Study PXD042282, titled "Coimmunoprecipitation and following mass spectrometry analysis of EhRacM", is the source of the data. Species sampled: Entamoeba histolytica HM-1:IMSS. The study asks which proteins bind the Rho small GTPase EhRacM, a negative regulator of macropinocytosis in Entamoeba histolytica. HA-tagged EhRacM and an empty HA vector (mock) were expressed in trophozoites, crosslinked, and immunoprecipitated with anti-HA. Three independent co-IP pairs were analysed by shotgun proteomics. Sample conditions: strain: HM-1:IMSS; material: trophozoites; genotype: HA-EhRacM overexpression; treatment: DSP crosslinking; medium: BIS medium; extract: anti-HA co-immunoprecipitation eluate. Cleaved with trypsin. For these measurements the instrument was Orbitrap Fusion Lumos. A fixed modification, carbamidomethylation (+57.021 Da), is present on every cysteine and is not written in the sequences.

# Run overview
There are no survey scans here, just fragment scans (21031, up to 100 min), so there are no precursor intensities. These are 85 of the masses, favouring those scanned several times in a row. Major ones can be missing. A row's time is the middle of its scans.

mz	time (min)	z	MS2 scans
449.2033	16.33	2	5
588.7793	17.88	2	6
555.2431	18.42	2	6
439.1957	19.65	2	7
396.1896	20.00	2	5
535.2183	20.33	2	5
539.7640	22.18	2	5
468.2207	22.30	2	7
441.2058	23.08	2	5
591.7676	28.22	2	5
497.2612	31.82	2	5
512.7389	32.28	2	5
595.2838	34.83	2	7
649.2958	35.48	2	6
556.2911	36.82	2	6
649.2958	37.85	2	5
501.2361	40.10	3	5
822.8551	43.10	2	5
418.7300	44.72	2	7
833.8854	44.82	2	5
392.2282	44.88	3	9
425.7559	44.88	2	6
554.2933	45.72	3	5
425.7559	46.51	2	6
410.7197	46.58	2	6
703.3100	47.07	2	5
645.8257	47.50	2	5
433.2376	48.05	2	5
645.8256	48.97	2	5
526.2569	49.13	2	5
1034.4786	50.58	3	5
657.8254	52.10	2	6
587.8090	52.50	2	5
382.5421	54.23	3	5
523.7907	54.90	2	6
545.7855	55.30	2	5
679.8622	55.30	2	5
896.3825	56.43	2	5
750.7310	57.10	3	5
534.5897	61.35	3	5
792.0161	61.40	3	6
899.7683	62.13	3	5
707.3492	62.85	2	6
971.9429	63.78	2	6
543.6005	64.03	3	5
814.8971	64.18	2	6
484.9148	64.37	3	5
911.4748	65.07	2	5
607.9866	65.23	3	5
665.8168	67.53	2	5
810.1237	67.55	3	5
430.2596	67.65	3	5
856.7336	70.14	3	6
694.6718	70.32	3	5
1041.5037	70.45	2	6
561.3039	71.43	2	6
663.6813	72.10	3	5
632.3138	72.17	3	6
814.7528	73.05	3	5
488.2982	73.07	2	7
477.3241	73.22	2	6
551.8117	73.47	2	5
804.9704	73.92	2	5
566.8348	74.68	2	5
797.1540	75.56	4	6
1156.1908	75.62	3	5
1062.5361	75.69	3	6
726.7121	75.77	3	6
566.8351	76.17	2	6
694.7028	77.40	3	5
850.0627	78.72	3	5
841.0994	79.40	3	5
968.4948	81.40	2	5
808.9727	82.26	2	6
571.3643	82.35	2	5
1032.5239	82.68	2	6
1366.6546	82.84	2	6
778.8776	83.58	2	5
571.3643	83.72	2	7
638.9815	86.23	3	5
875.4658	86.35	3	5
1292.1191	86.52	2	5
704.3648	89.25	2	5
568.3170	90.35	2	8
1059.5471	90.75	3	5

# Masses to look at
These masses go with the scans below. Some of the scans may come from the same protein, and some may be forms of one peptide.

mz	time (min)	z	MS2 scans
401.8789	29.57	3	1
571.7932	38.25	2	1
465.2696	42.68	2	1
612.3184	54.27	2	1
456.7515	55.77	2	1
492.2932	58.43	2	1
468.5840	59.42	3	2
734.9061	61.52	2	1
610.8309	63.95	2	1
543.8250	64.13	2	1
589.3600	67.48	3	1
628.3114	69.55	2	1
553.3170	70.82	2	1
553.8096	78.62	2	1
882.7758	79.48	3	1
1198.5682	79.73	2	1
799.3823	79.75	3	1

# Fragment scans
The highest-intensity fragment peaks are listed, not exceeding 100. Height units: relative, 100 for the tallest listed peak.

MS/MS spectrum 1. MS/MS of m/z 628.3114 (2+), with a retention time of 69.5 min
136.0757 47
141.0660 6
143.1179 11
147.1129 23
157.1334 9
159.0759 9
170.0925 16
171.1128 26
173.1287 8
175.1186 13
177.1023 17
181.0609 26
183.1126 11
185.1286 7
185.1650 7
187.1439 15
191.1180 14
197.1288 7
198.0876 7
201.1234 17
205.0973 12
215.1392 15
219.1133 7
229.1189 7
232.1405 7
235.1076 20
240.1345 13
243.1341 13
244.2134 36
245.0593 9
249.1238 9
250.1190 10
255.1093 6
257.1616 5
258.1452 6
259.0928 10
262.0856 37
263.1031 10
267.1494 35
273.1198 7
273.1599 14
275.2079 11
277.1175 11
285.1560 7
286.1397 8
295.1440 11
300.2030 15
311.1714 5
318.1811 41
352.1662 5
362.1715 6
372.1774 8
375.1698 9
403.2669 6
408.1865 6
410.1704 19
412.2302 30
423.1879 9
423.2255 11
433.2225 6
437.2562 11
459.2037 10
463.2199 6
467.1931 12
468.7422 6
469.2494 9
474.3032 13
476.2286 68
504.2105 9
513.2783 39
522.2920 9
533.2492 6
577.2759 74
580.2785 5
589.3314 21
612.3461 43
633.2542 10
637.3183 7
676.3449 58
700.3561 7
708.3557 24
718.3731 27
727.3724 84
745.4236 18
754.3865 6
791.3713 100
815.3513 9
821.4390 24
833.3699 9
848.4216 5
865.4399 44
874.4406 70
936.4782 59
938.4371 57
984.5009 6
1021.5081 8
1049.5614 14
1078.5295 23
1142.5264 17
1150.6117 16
Ions assigned:
175.1186 y1
232.1405 y2
476.2286 y4
577.2759 y5
676.3449 y6
791.3713 y7
938.4371 y8
1142.5264 y10
171.1128 b2
318.1811 b3
580.2785 b5
412.2302 y4-CH4SO
459.2037 y4-NH3
513.2783 y5-CH4SO
612.3461 y6-CH4SO
727.3724 y7-CH4SO
874.4406 y8-CH4SO
1021.5081 y9-CH4SO
1078.5295 y10-CH4SO
143.1179 a2
352.1662 int. GFF
362.1715 int. FDV
410.1704 int. FFD
463.2199 int. FDVT
467.1931 int. GFFD
Candidate: LGFFDVTPM[+15.9949]GR
Match probability: 0.99
Probable co-eluting peptide: NM[+15.9949]LEEVTIAFEDAQKK, 3+, precursor 627.98. Ions: y1 147.1129, b2 262.0856, y2 275.2079, b3 375.1698, y3 403.2669, y4 474.3032, b4 504.2105, y5 589.3314, b5 633.2542, y6 718.3731, b7 833.3699, y7 865.4399, y8 936.4782, y9 1049.5614, y10 1150.6117

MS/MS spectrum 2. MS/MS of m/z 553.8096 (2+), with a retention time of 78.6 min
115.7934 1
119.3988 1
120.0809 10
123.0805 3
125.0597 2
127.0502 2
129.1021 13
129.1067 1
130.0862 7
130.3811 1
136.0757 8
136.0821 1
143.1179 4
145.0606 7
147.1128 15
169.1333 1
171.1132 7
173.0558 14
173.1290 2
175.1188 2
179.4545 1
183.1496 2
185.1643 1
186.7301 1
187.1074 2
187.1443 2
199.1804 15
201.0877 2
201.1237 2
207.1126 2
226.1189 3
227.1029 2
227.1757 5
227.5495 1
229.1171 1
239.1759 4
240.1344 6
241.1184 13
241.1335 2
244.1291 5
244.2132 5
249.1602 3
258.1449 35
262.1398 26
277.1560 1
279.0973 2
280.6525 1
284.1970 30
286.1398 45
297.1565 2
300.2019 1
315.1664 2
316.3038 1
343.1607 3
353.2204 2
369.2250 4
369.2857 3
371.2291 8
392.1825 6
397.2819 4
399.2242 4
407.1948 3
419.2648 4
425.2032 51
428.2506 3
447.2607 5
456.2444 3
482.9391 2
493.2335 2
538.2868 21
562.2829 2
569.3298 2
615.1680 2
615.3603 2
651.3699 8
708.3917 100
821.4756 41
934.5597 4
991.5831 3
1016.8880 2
Ions assigned:
147.1128 y1
262.1398 y2
425.2032 y3
538.2868 y4
651.3699 y5
708.3917 y6
821.4756 y7
934.5597 y8
991.5831 y9
173.0558 b2
286.1398 b3
399.2242 b4
456.2444 b5
569.3298 b6
129.1021 y1-H2O
130.0862 y1-NH3
244.1291 y2-H2O
407.1948 y3-H2O
145.0606 a2
258.1449 a3
371.2291 a4
428.2506 a5
143.1179 int. GL-CO
171.1132 int. GL
199.1804 int. LI-CO
227.1757 int. LI
249.1602 int. IY-CO
277.1560 int. IY
279.0973 int. YD
284.1970 int. GLI
392.1825 int. IYD
397.2819 int. LIGL
447.2607 int. GLIY
136.0757 imm Y
Candidate: N[+0.9840]GLIGLIYDK
Match probability: 0.99

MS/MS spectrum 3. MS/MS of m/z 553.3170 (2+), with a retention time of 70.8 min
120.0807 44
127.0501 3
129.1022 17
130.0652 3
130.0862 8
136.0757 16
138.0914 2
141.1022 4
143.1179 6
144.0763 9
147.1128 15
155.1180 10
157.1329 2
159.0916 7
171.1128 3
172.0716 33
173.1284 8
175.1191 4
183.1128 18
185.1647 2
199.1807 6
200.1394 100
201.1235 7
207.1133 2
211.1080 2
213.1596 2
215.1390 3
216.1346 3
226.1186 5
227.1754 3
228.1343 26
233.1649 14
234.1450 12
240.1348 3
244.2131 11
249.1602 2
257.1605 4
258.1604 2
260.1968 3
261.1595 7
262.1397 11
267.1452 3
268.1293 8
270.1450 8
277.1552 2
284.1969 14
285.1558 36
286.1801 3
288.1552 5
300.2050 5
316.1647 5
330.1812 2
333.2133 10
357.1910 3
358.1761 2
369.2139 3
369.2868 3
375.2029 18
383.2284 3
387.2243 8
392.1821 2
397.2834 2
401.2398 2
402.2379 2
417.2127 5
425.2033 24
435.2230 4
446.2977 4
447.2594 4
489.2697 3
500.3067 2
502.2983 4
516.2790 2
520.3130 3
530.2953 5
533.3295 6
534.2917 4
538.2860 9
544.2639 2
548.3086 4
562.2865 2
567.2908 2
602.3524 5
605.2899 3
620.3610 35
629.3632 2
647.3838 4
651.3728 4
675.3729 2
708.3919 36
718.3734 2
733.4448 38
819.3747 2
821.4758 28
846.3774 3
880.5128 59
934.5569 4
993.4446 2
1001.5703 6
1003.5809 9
Relative to scan 2, the neutral mass is about 0.99 Da lighter. The peaks in common include that scan's y1, y2, y3, y4, y5, y6, y7 and y8. Moved by the same mass: that scan's b2 to 172.0716, b3 to 285.1558.
Ions assigned:
147.1128 y1
262.1397 y2
425.2033 y3
538.2860 y4
651.3728 y5
708.3919 y6
821.4758 y7
934.5569 y8
172.0716 b2
285.1558 b3
129.1022 y1-H2O
130.0862 y1-NH3
402.2379 y7-H2O++
267.1452 b3-H2O
268.1293 b3-NH3
144.0763 a2
257.1605 a3
284.1969 int. GLI
392.1821 int. IYD
397.2834 int. LIGL
447.2594 int. GLIY
136.0757 imm Y
Candidate: NGLIGLIYDK
Match probability: 0.99

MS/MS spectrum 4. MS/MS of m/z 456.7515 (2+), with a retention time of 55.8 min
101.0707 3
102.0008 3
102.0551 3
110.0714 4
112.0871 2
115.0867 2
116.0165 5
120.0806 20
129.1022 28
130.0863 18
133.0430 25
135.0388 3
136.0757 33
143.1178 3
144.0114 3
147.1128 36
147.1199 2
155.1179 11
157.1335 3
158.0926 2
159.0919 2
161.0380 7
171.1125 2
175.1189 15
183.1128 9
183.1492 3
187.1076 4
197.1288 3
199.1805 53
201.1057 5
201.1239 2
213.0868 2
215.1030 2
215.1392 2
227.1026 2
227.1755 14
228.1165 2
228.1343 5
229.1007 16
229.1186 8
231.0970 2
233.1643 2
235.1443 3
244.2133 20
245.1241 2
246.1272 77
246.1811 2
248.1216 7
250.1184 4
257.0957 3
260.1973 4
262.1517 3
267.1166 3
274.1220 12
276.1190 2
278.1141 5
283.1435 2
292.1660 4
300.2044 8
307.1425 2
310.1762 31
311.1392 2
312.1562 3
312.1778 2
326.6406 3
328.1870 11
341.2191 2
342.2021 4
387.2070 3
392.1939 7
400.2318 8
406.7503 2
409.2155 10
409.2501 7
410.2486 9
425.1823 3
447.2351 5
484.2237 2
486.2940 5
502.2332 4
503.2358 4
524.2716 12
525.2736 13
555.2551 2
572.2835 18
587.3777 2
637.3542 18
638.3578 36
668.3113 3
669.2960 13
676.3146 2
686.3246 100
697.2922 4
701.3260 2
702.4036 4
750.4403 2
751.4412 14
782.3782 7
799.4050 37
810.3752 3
Ions assigned:
175.1189 y1
262.1517 y2
409.2155 y3
572.2835 y4
686.3246 y5
799.4050 y6
227.1755 b2
341.2191 b3
158.0926 y1-NH3
245.1241 y2-NH3
392.1939 y3-NH3
555.2551 y4-NH3
668.3113 y5-H2O
669.2960 y5-NH3
782.3782 y6-NH3
199.1805 a2
425.1823 int. NYF
112.0871 imm R-NH3
120.0806 imm F
136.0757 imm Y
Candidate: ILNYFSR
Match probability: 0.90
Next best: LLNYFSR, probability 0.05
Probable co-eluting peptide: CLLDVYK, 2+, precursor 455.74. Ions: y1 147.1128, b2 274.1220, y2 310.1762, b3 387.2070, b4 502.2332, y4 524.2716, y5 637.3542, y6 750.4403

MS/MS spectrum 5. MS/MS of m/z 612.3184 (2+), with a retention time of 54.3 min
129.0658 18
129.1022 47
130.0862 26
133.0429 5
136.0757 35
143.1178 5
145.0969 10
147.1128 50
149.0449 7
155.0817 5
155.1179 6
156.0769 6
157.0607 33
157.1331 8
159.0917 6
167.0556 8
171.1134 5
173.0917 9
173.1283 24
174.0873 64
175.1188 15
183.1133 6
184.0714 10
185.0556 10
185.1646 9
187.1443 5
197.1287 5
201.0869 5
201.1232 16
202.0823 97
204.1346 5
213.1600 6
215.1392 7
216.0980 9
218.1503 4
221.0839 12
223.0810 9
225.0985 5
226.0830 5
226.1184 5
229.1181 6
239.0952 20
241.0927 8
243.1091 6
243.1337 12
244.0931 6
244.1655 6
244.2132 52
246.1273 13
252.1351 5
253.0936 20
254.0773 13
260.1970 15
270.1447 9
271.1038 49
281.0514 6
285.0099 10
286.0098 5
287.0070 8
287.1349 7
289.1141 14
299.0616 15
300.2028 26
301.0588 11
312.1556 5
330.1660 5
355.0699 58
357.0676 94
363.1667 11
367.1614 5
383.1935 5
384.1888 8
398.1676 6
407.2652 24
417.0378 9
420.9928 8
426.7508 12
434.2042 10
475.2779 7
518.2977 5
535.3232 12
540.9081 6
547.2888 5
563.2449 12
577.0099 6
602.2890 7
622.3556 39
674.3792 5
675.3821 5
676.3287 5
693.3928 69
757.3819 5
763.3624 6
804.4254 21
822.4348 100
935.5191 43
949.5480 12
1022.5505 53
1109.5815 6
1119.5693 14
Ions assigned:
147.1128 y1
260.1970 y2
407.2652 y3
535.3232 y4
622.3556 y5
693.3928 y6
822.4348 y7
935.5191 y8
1022.5505 y9
1109.5815 y10
202.0823 b2
289.1141 b3
129.1022 y1-H2O
130.0862 y1-NH3
518.2977 y4-NH3
675.3821 y6-H2O
804.4254 y7-H2O
184.0714 b2-H2O
185.0556 b2-NH3
271.1038 b3-H2O
384.1888 b4-H2O
174.0873 a2
173.0917 int. EA-CO
173.1283 int. SL-CO
183.1133 int. SL-H2O
201.0869 int. EA
201.1232 int. SL
215.1392 int. LE-CO
216.0980 int. SQ
243.1337 int. LE
287.1349 int. ASQ
312.1556 int. SLE-H2O
330.1660 int. SLE
363.1667 int. SQF
434.2042 int. ASQF
Candidate: NSSLEASQFIK
Match probability: 0.99

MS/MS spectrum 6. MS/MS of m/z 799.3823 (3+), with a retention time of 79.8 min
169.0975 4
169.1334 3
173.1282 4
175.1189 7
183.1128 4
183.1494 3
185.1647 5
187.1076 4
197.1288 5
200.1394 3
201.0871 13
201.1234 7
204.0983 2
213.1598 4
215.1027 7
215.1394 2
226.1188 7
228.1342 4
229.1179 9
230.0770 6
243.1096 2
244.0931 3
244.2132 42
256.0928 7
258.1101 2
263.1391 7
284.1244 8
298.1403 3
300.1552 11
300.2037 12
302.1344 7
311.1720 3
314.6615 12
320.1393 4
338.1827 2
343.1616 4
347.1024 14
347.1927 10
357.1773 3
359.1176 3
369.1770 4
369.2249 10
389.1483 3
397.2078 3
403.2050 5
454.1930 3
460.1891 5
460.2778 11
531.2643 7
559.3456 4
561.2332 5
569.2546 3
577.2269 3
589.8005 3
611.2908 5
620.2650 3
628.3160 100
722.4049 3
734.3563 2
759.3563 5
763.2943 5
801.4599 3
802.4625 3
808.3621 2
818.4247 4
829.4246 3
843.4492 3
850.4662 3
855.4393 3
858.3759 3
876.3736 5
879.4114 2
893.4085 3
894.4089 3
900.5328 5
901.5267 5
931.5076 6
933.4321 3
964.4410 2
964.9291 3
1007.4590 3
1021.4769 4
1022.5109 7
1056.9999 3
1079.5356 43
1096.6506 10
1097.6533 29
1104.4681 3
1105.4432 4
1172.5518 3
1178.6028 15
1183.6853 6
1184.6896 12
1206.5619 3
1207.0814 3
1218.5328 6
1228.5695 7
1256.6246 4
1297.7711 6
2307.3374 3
Ions assigned:
347.1927 y3
460.2778 y4
559.3456 y5
722.4049 y6
850.4662 y7
1022.5109 y9
1079.5356 y10
1178.6028 y11
589.8005 y11++
347.1024 b3
460.1891 b4
561.2332 b5
763.2943 b7
876.3736 b8
1105.4432 b10
1218.5328 b11
531.2643 y10-H2O++
858.3759 b8-H2O
230.0770 int. GGD
343.1616 int. IDN
Candidate: DACLTSDIDNLVGGDQYVIAEK
Match probability: 0.99

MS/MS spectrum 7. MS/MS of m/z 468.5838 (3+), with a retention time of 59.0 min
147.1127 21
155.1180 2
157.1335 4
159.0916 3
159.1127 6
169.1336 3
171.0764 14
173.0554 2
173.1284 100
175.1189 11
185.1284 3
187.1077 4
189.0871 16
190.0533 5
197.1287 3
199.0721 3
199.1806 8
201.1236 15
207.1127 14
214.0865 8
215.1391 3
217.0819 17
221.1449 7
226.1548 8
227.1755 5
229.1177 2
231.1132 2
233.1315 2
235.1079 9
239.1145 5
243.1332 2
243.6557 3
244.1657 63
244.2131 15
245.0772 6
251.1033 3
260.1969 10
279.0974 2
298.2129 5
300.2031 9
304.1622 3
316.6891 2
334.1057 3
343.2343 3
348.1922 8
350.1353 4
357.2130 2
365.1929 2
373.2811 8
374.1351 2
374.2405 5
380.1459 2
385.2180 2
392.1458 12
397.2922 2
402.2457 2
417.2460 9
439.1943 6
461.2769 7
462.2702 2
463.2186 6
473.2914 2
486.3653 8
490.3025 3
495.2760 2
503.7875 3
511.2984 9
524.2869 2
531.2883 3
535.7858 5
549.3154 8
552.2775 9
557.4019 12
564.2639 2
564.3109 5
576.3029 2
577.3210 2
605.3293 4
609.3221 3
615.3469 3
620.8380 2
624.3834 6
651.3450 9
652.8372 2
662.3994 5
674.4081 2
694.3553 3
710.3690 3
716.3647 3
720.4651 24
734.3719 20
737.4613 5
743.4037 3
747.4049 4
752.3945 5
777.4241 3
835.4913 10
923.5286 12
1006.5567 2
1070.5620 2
Ions assigned:
147.1127 y1
260.1969 y2
374.2405 y3
511.2984 y4
624.3834 y5
737.4613 y6
923.5286 y8
462.2702 y8++
1070.5620 y9
535.7858 y9++
609.3221 y10++
652.8372 y11++
187.1077 b2
357.2130 y3-NH3
503.7875 y9-CH4SO++
577.3210 y10-CH4SO++
620.8380 y11-CH4SO++
716.3647 b7-CH4SO
564.2639 b10-NH3++
159.1127 a2
Candidate: VSFM[+15.9949]GEILHNIK
Match probability: 0.90
Probable co-eluting peptide: TDYAILIK, 2+, precursor 468.78. Ions: b2 217.0819, y3 373.2811, b3 380.1459, y4 486.3653, y5 557.4019, y6 720.4651, y7 835.4913

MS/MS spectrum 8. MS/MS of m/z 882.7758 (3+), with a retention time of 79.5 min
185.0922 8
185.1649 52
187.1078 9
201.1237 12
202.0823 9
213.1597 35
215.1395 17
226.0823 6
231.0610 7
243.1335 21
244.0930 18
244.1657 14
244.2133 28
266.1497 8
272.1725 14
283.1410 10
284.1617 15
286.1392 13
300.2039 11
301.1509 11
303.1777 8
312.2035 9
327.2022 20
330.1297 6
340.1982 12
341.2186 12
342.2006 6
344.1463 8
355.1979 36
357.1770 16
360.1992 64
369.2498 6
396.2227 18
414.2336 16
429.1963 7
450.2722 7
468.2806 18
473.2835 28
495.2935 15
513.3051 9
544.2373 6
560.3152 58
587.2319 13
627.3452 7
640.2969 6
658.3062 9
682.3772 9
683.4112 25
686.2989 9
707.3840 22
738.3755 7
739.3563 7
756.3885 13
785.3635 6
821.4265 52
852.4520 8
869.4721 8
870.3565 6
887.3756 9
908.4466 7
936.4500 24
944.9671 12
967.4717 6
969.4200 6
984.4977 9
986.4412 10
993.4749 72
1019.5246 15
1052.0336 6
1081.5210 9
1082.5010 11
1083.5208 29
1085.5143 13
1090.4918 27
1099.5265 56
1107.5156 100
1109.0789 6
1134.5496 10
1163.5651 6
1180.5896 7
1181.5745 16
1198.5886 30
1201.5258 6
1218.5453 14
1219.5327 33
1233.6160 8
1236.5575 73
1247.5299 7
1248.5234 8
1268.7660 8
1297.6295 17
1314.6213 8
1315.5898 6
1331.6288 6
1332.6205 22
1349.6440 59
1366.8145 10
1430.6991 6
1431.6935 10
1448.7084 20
Ions assigned:
303.1777 y2
360.1992 y3
473.2835 y4
560.3152 y5
707.3840 y6
821.4265 y7
936.4500 y8
993.4749 y9
1107.5156 y10
1236.5575 y11
1349.6440 y12
1448.7084 y13
213.1597 b2
327.2022 b3
414.2336 b4
513.3051 b5
627.3452 b6
756.3885 b7
869.4721 b8
984.4977 b9
1099.5265 b10
1198.5886 b11
1090.4918 y10-NH3
1218.5453 y11-H2O
1219.5327 y11-NH3
1331.6288 y12-H2O
1332.6205 y12-NH3
1430.6991 y13-H2O
1431.6935 y13-NH3
396.2227 b4-H2O
495.2935 b5-H2O
738.3755 b7-H2O
739.3563 b7-NH3
852.4520 b8-NH3
967.4717 b9-NH3
1081.5210 b10-H2O
1082.5010 b10-NH3
1180.5896 b11-H2O
1181.5745 b11-NH3
185.1649 a2
187.1078 int. SV
201.1237 int. SL
202.0823 int. NS
215.1395 int. EL-CO
226.0823 int. NE-H2O
231.0610 int. DD
243.1335 int. EL
244.0930 int. NE
283.1410 int. VNS-H2O
301.1509 int. VNS
330.1297 int. DDV
342.2006 int. VLE
344.1463 int. LDD
357.1770 int. NEL
429.1963 int. DDVV
Candidate: LVNSVNELDDVVLENGDNFSLGQR
Match probability: 0.99

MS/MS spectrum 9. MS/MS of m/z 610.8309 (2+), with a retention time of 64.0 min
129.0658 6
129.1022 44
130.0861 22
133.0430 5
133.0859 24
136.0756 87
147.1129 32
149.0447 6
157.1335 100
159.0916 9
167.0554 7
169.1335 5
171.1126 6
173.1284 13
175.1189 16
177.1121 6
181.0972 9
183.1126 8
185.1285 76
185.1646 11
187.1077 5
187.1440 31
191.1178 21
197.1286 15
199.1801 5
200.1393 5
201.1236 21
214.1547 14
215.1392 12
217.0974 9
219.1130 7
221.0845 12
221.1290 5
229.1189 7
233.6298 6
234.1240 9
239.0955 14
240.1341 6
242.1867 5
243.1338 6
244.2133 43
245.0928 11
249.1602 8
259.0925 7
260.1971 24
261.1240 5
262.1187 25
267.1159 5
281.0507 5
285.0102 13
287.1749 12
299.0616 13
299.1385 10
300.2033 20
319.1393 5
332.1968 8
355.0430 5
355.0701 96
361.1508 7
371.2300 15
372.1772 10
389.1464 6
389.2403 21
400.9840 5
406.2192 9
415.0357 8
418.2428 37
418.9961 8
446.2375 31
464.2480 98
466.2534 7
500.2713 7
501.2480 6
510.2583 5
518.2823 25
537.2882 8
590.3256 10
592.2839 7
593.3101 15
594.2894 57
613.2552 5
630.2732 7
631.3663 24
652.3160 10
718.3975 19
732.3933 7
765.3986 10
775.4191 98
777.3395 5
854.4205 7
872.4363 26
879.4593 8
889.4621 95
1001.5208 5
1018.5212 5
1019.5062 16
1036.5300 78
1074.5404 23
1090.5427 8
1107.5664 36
Ions assigned:
147.1129 y1
260.1971 y2
389.2403 y3
518.2823 y4
631.3663 y5
718.3975 y6
775.4191 y7
889.4621 y8
1036.5300 y9
1107.5664 y10
185.1285 b2
332.1968 b3
446.2375 b4
1074.5404 b10
129.1022 y1-H2O
130.0861 y1-NH3
242.1867 y2-H2O
371.2300 y3-H2O
500.2713 y4-H2O
872.4363 y8-NH3
1018.5212 y9-H2O
1019.5062 y9-NH3
510.2583 y9-NH3++
1090.5427 y10-NH3
157.1335 a2
418.2428 a4
173.1284 int. SL-CO
183.1126 int. SL-H2O
191.1178 int. AF-CO
201.1236 int. SL
215.1392 int. LE-CO
219.1130 int. AF
234.1240 int. FN-CO
243.1338 int. LE
259.0925 int. EE
262.1187 int. FN
319.1393 int. FNG
372.1772 int. LEE
Candidate: LAFNGSLEELK
Match probability: 0.99

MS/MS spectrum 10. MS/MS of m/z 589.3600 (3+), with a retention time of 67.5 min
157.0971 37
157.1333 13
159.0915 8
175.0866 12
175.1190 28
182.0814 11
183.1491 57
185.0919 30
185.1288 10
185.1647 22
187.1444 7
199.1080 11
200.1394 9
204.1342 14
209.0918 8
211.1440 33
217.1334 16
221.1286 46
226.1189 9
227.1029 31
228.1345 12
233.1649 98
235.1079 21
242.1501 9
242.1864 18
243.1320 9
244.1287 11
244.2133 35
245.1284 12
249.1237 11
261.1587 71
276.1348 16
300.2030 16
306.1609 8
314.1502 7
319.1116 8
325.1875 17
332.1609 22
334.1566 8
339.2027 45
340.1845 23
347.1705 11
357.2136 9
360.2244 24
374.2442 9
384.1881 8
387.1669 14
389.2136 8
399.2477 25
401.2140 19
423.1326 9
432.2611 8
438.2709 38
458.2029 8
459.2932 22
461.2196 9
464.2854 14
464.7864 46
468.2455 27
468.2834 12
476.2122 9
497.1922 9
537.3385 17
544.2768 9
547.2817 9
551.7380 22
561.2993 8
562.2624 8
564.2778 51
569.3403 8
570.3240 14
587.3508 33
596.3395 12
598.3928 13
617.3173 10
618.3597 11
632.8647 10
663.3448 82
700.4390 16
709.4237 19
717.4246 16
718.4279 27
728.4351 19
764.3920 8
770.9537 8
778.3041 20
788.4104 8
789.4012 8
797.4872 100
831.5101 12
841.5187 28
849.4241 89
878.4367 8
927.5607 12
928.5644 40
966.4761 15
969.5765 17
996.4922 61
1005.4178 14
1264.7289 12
Ions assigned:
360.2244 y3
459.2932 y4
587.3508 y5
700.4390 y6
797.4872 y7
399.2477 y7++
1264.7289 y11
632.8647 y11++
261.1587 b2
374.2442 b3
300.2030 b5++
728.4351 b6
841.5187 b7
969.5765 b8
244.1287 y2-NH3
570.3240 y5-NH3
233.1649 a2
339.2027 int. LQP
340.1845 int. PEL
438.2709 int. PIQV
468.2455 int. PELQ
468.2834 int. LKPE
537.3385 int. PIQVV
Candidate: FLLKPELQPIQVVNK
Match probability: 0.99

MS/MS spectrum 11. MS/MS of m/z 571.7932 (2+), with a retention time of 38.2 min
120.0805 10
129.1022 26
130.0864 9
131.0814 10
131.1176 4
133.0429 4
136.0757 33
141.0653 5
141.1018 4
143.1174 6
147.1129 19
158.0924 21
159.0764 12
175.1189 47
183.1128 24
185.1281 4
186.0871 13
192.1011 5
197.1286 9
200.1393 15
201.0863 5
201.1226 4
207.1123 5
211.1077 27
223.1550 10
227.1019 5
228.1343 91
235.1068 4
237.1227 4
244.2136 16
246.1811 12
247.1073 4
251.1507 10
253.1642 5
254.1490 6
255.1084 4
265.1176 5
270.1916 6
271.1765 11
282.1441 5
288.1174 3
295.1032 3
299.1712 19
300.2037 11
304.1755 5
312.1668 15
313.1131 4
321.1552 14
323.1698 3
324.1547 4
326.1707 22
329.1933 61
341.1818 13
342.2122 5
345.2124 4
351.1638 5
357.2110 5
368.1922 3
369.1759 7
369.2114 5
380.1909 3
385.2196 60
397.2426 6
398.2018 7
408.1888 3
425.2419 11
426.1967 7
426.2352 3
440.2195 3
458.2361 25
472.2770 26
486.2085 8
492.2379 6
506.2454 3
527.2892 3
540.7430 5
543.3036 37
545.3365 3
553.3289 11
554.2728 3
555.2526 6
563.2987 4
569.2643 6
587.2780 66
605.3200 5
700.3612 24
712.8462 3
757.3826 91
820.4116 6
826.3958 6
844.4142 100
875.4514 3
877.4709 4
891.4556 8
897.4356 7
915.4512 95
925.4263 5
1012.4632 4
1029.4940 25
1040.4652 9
Ions assigned:
175.1189 y1
329.1933 y3
458.2361 y4
587.2780 y5
700.3612 y6
757.3826 y7
844.4142 y8
915.4512 y9
1029.4940 y10
228.1343 b2
299.1712 b3
158.0924 y1-NH3
312.1668 y3-NH3
569.2643 y5-H2O
897.4356 y9-H2O
1012.4632 y10-NH3
506.2454 y10-H2O++
211.1077 b2-NH3
282.1441 b3-NH3
368.1922 b4-H2O
369.1759 b4-NH3
426.1967 b5-NH3
200.1393 a2
271.1765 a3
131.0814 int. AS-CO
141.0653 int. AS-H2O
159.0764 int. AS
186.0871 int. NA
227.1019 int. EP
Candidate: LNASGIEEPGR
Match probability: 0.99

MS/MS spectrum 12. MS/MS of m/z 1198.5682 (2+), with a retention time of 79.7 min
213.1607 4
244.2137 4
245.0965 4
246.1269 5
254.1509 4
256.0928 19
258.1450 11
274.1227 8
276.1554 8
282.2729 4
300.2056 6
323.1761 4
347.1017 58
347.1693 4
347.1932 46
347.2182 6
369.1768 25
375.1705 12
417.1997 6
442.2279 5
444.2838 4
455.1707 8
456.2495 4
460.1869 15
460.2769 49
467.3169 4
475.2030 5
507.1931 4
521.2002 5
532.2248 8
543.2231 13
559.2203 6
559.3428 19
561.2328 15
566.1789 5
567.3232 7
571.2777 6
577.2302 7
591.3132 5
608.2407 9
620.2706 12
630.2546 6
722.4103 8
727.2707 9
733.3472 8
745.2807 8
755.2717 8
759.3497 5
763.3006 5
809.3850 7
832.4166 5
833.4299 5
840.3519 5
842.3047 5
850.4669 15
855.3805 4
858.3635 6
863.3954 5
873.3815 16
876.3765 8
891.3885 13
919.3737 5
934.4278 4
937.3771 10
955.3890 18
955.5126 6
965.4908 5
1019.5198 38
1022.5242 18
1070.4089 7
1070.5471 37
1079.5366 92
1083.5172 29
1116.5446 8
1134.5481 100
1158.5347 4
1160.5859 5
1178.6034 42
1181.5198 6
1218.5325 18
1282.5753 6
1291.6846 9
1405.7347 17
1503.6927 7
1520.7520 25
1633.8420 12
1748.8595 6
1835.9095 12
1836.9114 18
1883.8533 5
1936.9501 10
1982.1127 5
Same neutral mass as scan 6, in a different charge state and at about the same time. The peaks in common include that scan's y3, y4, y5, y6, y7, y9, y10 and y11.
Ions assigned:
276.1554 y2
347.1932 y3
460.2769 y4
559.3428 y5
722.4103 y6
850.4669 y7
965.4908 y8
1022.5242 y9
1079.5366 y10
1178.6034 y11
1291.6846 y12
1405.7347 y13
1520.7520 y14
1633.8420 y15
1748.8595 y16
1835.9095 y17
1936.9501 y18
347.1017 b3
460.1869 b4
561.2328 b5
763.3006 b7
876.3765 b8
1218.5325 b11
258.1450 y2-H2O
833.4299 y7-NH3
1160.5859 y11-H2O
543.2231 b5-H2O
630.2546 b6-H2O
745.2807 b7-H2O
858.3635 b8-H2O
213.1607 int. LV
246.1269 int. CL-CO
274.1227 int. CL
375.1705 int. CLT
417.1997 int. LTSD
442.2279 int. DNLV
1836.9114 y17 iso1
Candidate: DACLTSDIDNLVGGDQYVIAEK
Match probability: 0.99

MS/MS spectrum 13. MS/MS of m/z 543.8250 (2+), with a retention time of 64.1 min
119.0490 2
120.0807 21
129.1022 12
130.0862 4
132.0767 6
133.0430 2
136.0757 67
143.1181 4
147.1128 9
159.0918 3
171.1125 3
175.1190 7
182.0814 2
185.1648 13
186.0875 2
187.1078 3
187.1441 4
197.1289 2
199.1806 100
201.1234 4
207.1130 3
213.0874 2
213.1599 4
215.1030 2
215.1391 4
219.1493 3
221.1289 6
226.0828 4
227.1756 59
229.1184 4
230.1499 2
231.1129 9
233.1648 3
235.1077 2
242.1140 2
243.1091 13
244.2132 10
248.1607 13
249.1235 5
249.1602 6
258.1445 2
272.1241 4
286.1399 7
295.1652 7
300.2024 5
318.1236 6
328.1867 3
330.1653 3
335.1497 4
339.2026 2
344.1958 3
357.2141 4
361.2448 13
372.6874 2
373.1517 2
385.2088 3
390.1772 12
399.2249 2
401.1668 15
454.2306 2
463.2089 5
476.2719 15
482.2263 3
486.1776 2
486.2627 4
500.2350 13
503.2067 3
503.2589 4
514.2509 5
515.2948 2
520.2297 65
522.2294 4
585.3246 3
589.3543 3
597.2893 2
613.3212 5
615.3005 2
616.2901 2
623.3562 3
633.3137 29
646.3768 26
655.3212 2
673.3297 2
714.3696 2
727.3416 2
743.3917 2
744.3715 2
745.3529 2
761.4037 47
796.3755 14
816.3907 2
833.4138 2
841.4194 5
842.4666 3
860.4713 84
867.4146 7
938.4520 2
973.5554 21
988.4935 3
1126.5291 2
Ions assigned:
147.1128 y1
248.1607 y2
361.2448 y3
476.2719 y4
589.3543 y5
646.3768 y6
761.4037 y7
860.4713 y8
973.5554 y9
227.1756 b2
129.1022 y1-H2O
130.0862 y1-NH3
230.1499 y2-H2O
743.3917 y7-H2O
744.3715 y7-NH3
842.4666 y8-H2O
199.1806 a2
143.1181 int. GI-CO
171.1125 int. GI
185.1648 int. LV-CO
187.1078 int. VD-CO
187.1441 int. IT-CO
197.1289 int. IT-H2O
201.1234 int. ID-CO
213.1599 int. LV
215.1030 int. VD
215.1391 int. IT
229.1184 int. ID
272.1241 int. VDG
286.1399 int. DGI
328.1867 int. LVD
330.1653 int. DIT
385.2088 int. LVDG
399.2249 int. GIDI
401.1668 int. DGID
Candidate: ILVDGIDITK
Match probability: 0.99
Probable co-eluting peptide: NQFISTAAYLGQCR, 3+, precursor 543.60. Ions: y1 175.1190, b2 243.1091, y2 335.1497, b3 390.1772, y3 463.2089, b4 503.2589, y4 520.2297, y5 633.3137, y6 796.3755, b8 833.4138, y7 867.4146, y8 938.4520, y10 1126.5291

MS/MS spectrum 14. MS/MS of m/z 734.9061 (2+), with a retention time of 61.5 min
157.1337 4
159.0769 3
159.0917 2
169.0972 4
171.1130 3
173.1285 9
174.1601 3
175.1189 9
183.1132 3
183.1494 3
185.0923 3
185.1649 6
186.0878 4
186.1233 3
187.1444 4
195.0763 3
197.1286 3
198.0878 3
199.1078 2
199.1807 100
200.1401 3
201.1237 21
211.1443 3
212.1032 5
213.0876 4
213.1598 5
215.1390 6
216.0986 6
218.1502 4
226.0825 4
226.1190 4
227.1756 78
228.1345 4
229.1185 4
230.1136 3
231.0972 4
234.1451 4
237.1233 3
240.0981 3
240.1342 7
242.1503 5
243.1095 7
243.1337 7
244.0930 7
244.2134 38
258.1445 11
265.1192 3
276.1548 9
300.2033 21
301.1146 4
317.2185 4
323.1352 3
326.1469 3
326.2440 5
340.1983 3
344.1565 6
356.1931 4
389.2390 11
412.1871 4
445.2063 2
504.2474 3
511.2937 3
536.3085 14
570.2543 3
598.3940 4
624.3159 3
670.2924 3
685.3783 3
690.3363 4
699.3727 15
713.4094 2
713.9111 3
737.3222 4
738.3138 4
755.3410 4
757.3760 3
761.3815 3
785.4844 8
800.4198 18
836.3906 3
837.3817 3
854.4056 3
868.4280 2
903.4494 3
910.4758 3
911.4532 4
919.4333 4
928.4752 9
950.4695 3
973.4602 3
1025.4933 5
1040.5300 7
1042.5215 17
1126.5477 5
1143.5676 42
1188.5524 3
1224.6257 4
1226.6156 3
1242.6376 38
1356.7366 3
Ions assigned:
276.1548 y2
389.2390 y3
536.3085 y4
699.3727 y5
800.4198 y6
928.4752 y7
1042.5215 y8
1143.5676 y9
1242.6376 y10
227.1756 b2
326.2440 b3
258.1445 y2-H2O
910.4758 y7-H2O
911.4532 y7-NH3
1025.4933 y8-NH3
1126.5477 y9-NH3
1224.6257 y10-H2O
199.1807 a2
173.1285 int. VT-CO
183.1132 int. VT-H2O
185.1649 int. IV-CO
198.0878 int. TN-H2O
201.1237 int. VT
212.1032 int. QT-H2O
213.1598 int. IV
215.1390 int. IE-CO
216.0986 int. TN
230.1136 int. QT
237.1233 int. TY-CO
243.1095 int. NQ
243.1337 int. IE
265.1192 int. TY
326.1469 int. TNQ-H2O
344.1565 int. TNQ
412.1871 int. TYF
445.2063 int. TNQT
Candidate: IIVTNQTYFIEK
Match probability: 0.99

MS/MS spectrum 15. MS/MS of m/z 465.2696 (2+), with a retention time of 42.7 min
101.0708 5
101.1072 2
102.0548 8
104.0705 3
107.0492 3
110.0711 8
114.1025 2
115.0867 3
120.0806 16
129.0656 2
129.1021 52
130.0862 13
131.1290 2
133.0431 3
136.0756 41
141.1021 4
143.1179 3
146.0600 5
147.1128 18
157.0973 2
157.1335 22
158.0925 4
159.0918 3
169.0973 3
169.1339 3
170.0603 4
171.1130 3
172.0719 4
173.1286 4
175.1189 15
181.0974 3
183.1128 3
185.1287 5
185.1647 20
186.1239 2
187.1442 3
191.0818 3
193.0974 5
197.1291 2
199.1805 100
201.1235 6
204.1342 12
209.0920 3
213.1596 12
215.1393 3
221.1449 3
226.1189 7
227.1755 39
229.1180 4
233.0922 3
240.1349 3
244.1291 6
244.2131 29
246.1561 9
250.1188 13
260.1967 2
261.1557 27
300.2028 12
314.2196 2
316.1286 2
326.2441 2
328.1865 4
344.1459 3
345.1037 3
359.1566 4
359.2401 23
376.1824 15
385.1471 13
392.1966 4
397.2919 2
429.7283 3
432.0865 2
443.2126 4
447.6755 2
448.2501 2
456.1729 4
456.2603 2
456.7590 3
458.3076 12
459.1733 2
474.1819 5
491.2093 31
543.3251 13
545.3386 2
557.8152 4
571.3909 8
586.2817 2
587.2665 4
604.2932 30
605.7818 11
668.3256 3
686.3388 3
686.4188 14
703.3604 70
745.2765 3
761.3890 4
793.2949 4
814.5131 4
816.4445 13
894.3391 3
Ions assigned:
147.1128 y1
261.1557 y2
376.1824 y3
491.2093 y4
604.2932 y5
703.3604 y6
816.4445 y7
227.1755 b2
326.2441 b3
129.1021 y1-H2O
130.0862 y1-NH3
244.1291 y2-NH3
359.1566 y3-NH3
474.1819 y4-NH3
586.2817 y5-H2O
587.2665 y5-NH3
686.3388 y6-NH3
199.1805 a2
456.2603 precursor-H2O++
456.7590 precursor-NH3++
185.1647 int. IV-CO
201.1235 int. ID-CO
213.1596 int. IV
229.1180 int. ID
328.1865 int. VID
344.1459 int. IDD
345.1037 int. DDN
443.2126 int. VIDD
101.1072 imm K
Candidate: IIVIDDNK
Match probability: 0.99

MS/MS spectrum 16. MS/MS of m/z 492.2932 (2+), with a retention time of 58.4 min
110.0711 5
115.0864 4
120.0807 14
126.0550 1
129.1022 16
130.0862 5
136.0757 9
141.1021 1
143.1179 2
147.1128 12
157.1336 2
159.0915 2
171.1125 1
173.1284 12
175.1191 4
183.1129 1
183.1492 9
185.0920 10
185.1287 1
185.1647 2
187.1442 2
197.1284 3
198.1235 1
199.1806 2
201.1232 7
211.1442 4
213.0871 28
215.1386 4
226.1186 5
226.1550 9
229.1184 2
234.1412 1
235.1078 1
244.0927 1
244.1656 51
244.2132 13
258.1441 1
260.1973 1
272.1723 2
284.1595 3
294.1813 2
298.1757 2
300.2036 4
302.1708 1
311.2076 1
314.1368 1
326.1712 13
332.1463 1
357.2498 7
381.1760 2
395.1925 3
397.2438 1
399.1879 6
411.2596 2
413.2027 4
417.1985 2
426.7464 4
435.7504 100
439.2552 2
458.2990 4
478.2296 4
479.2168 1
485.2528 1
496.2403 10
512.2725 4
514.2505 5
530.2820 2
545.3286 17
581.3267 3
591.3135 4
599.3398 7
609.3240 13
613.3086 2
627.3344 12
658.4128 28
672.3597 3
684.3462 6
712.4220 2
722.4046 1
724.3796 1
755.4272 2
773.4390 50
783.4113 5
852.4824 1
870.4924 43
Ions assigned:
147.1128 y1
244.1656 y2
357.2498 y3
458.2990 y4
545.3286 y5
658.4128 y6
773.4390 y7
870.4924 y8
435.7504 y8++
211.1442 b2
326.1712 b3
439.2552 b4
627.3344 b6
129.1022 y1-H2O
130.0862 y1-NH3
226.1550 y2-H2O
755.4272 y7-H2O
852.4824 y8-H2O
426.7464 y8-H2O++
609.3240 b6-H2O
722.4046 b7-H2O
183.1492 a2
298.1757 a3
411.2596 a4
599.3398 a6
173.1284 int. LS-CO
183.1129 int. LS-H2O
185.0920 int. PD-CO
187.1442 int. TL-CO
197.1284 int. TL-H2O
201.1232 int. LS
213.0871 int. PD
215.1386 int. TL
229.1184 int. DL
284.1595 int. LST-H2O
302.1708 int. LST
413.2027 int. PDLS
417.1985 int. DLST
514.2505 int. PDLST
Candidate: IPDLSTLPK
Match probability: 0.99

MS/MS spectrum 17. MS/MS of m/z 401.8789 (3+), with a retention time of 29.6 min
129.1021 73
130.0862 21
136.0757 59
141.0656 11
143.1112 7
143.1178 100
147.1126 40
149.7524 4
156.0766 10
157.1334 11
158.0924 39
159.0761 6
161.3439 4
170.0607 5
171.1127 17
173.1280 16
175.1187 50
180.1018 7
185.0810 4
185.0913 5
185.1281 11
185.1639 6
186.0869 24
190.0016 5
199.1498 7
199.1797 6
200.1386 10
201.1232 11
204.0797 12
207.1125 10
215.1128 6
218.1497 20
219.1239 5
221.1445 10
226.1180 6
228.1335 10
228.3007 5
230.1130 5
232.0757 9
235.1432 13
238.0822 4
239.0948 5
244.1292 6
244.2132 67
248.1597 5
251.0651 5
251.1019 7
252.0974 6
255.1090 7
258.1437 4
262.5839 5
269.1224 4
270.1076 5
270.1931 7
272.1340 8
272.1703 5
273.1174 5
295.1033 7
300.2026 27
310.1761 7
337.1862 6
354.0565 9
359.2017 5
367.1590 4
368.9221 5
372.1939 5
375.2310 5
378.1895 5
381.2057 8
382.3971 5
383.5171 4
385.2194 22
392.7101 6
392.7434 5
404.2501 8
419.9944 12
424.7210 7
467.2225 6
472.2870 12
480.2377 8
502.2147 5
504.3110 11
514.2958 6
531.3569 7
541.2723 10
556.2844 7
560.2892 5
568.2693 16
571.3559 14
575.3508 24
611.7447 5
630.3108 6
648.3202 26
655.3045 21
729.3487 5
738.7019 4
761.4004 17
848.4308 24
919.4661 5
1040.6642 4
Ions assigned:
147.1126 y1
404.2501 y3
648.3202 y5
761.4004 y6
381.2057 y6++
848.4308 y7
424.7210 y7++
919.4661 y8
171.1127 b2
129.1021 y1-H2O
130.0862 y1-NH3
258.1437 y2-H2O
630.3108 y5-H2O
143.1178 a2
255.1090 int. NAS-H2O
273.1174 int. NAS
502.2147 int. EDKE
Candidate: GINASIEDKEK
Match probability: 0.99

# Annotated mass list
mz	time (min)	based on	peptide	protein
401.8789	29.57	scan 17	GINASIEDKEK	ATP-binding cassette, putative (C4M3D9)
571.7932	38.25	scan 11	LNASGIEEPGR	ATP-binding cassette, putative (C4M3D9)
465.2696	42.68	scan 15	IIVIDDNK	ATP-binding cassette, putative (C4M3D9)
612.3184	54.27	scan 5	NSSLEASQFIK	ATP-binding cassette, putative (C4M3D9)
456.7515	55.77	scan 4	ILNYFSR	ATP-binding cassette, putative (C4M3D9)
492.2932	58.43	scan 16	IPDLSTLPK	ATP-binding cassette, putative (C4M3D9)
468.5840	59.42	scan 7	VSFM[+15.9949]GEILHNIK	ATP-binding cassette, putative (C4M3D9)
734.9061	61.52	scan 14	IIVTNQTYFIEK	ATP-binding cassette, putative (C4M3D9)
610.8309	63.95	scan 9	LAFNGSLEELK	ATP-binding cassette, putative (C4M3D9)
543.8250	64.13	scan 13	ILVDGIDITK	ATP-binding cassette, putative (C4M3D9)
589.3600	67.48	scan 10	FLLKPELQPIQVVNK	ATP-binding cassette, putative (C4M3D9)
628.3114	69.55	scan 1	LGFFDVTPM[+15.9949]GR	ATP-binding cassette, putative (C4M3D9)
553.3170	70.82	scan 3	NGLIGLIYDK	ATP-binding cassette, putative (C4M3D9)
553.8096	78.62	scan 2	N[+0.9840]GLIGLIYDK	ATP-binding cassette, putative (C4M3D9)
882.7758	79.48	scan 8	LVNSVNELDDVVLENGDNFSLGQR	ATP-binding cassette, putative (C4M3D9)
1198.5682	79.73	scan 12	DACLTSDIDNLVGGDQYVIAEK	ATP-binding cassette, putative (C4M3D9)
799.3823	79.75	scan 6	DACLTSDIDNLVGGDQYVIAEK	ATP-binding cassette, putative (C4M3D9)

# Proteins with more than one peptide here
- Scans 1, 2, 3, 4, 5, 6, 7, 8, 9, 10, 11, 12, 13, 14, 15, 16 and 17: 15 peptides of ATP-binding cassette, putative (EHI_095820, C4M3D9). These scans cover residues 69-77, 187-196, 200-210, 290-301, 405-419, 523-544, 601-612, 616-645, 785-802, 1040-1050, 1079-1088 and 1133-1156 of its 1337 residues.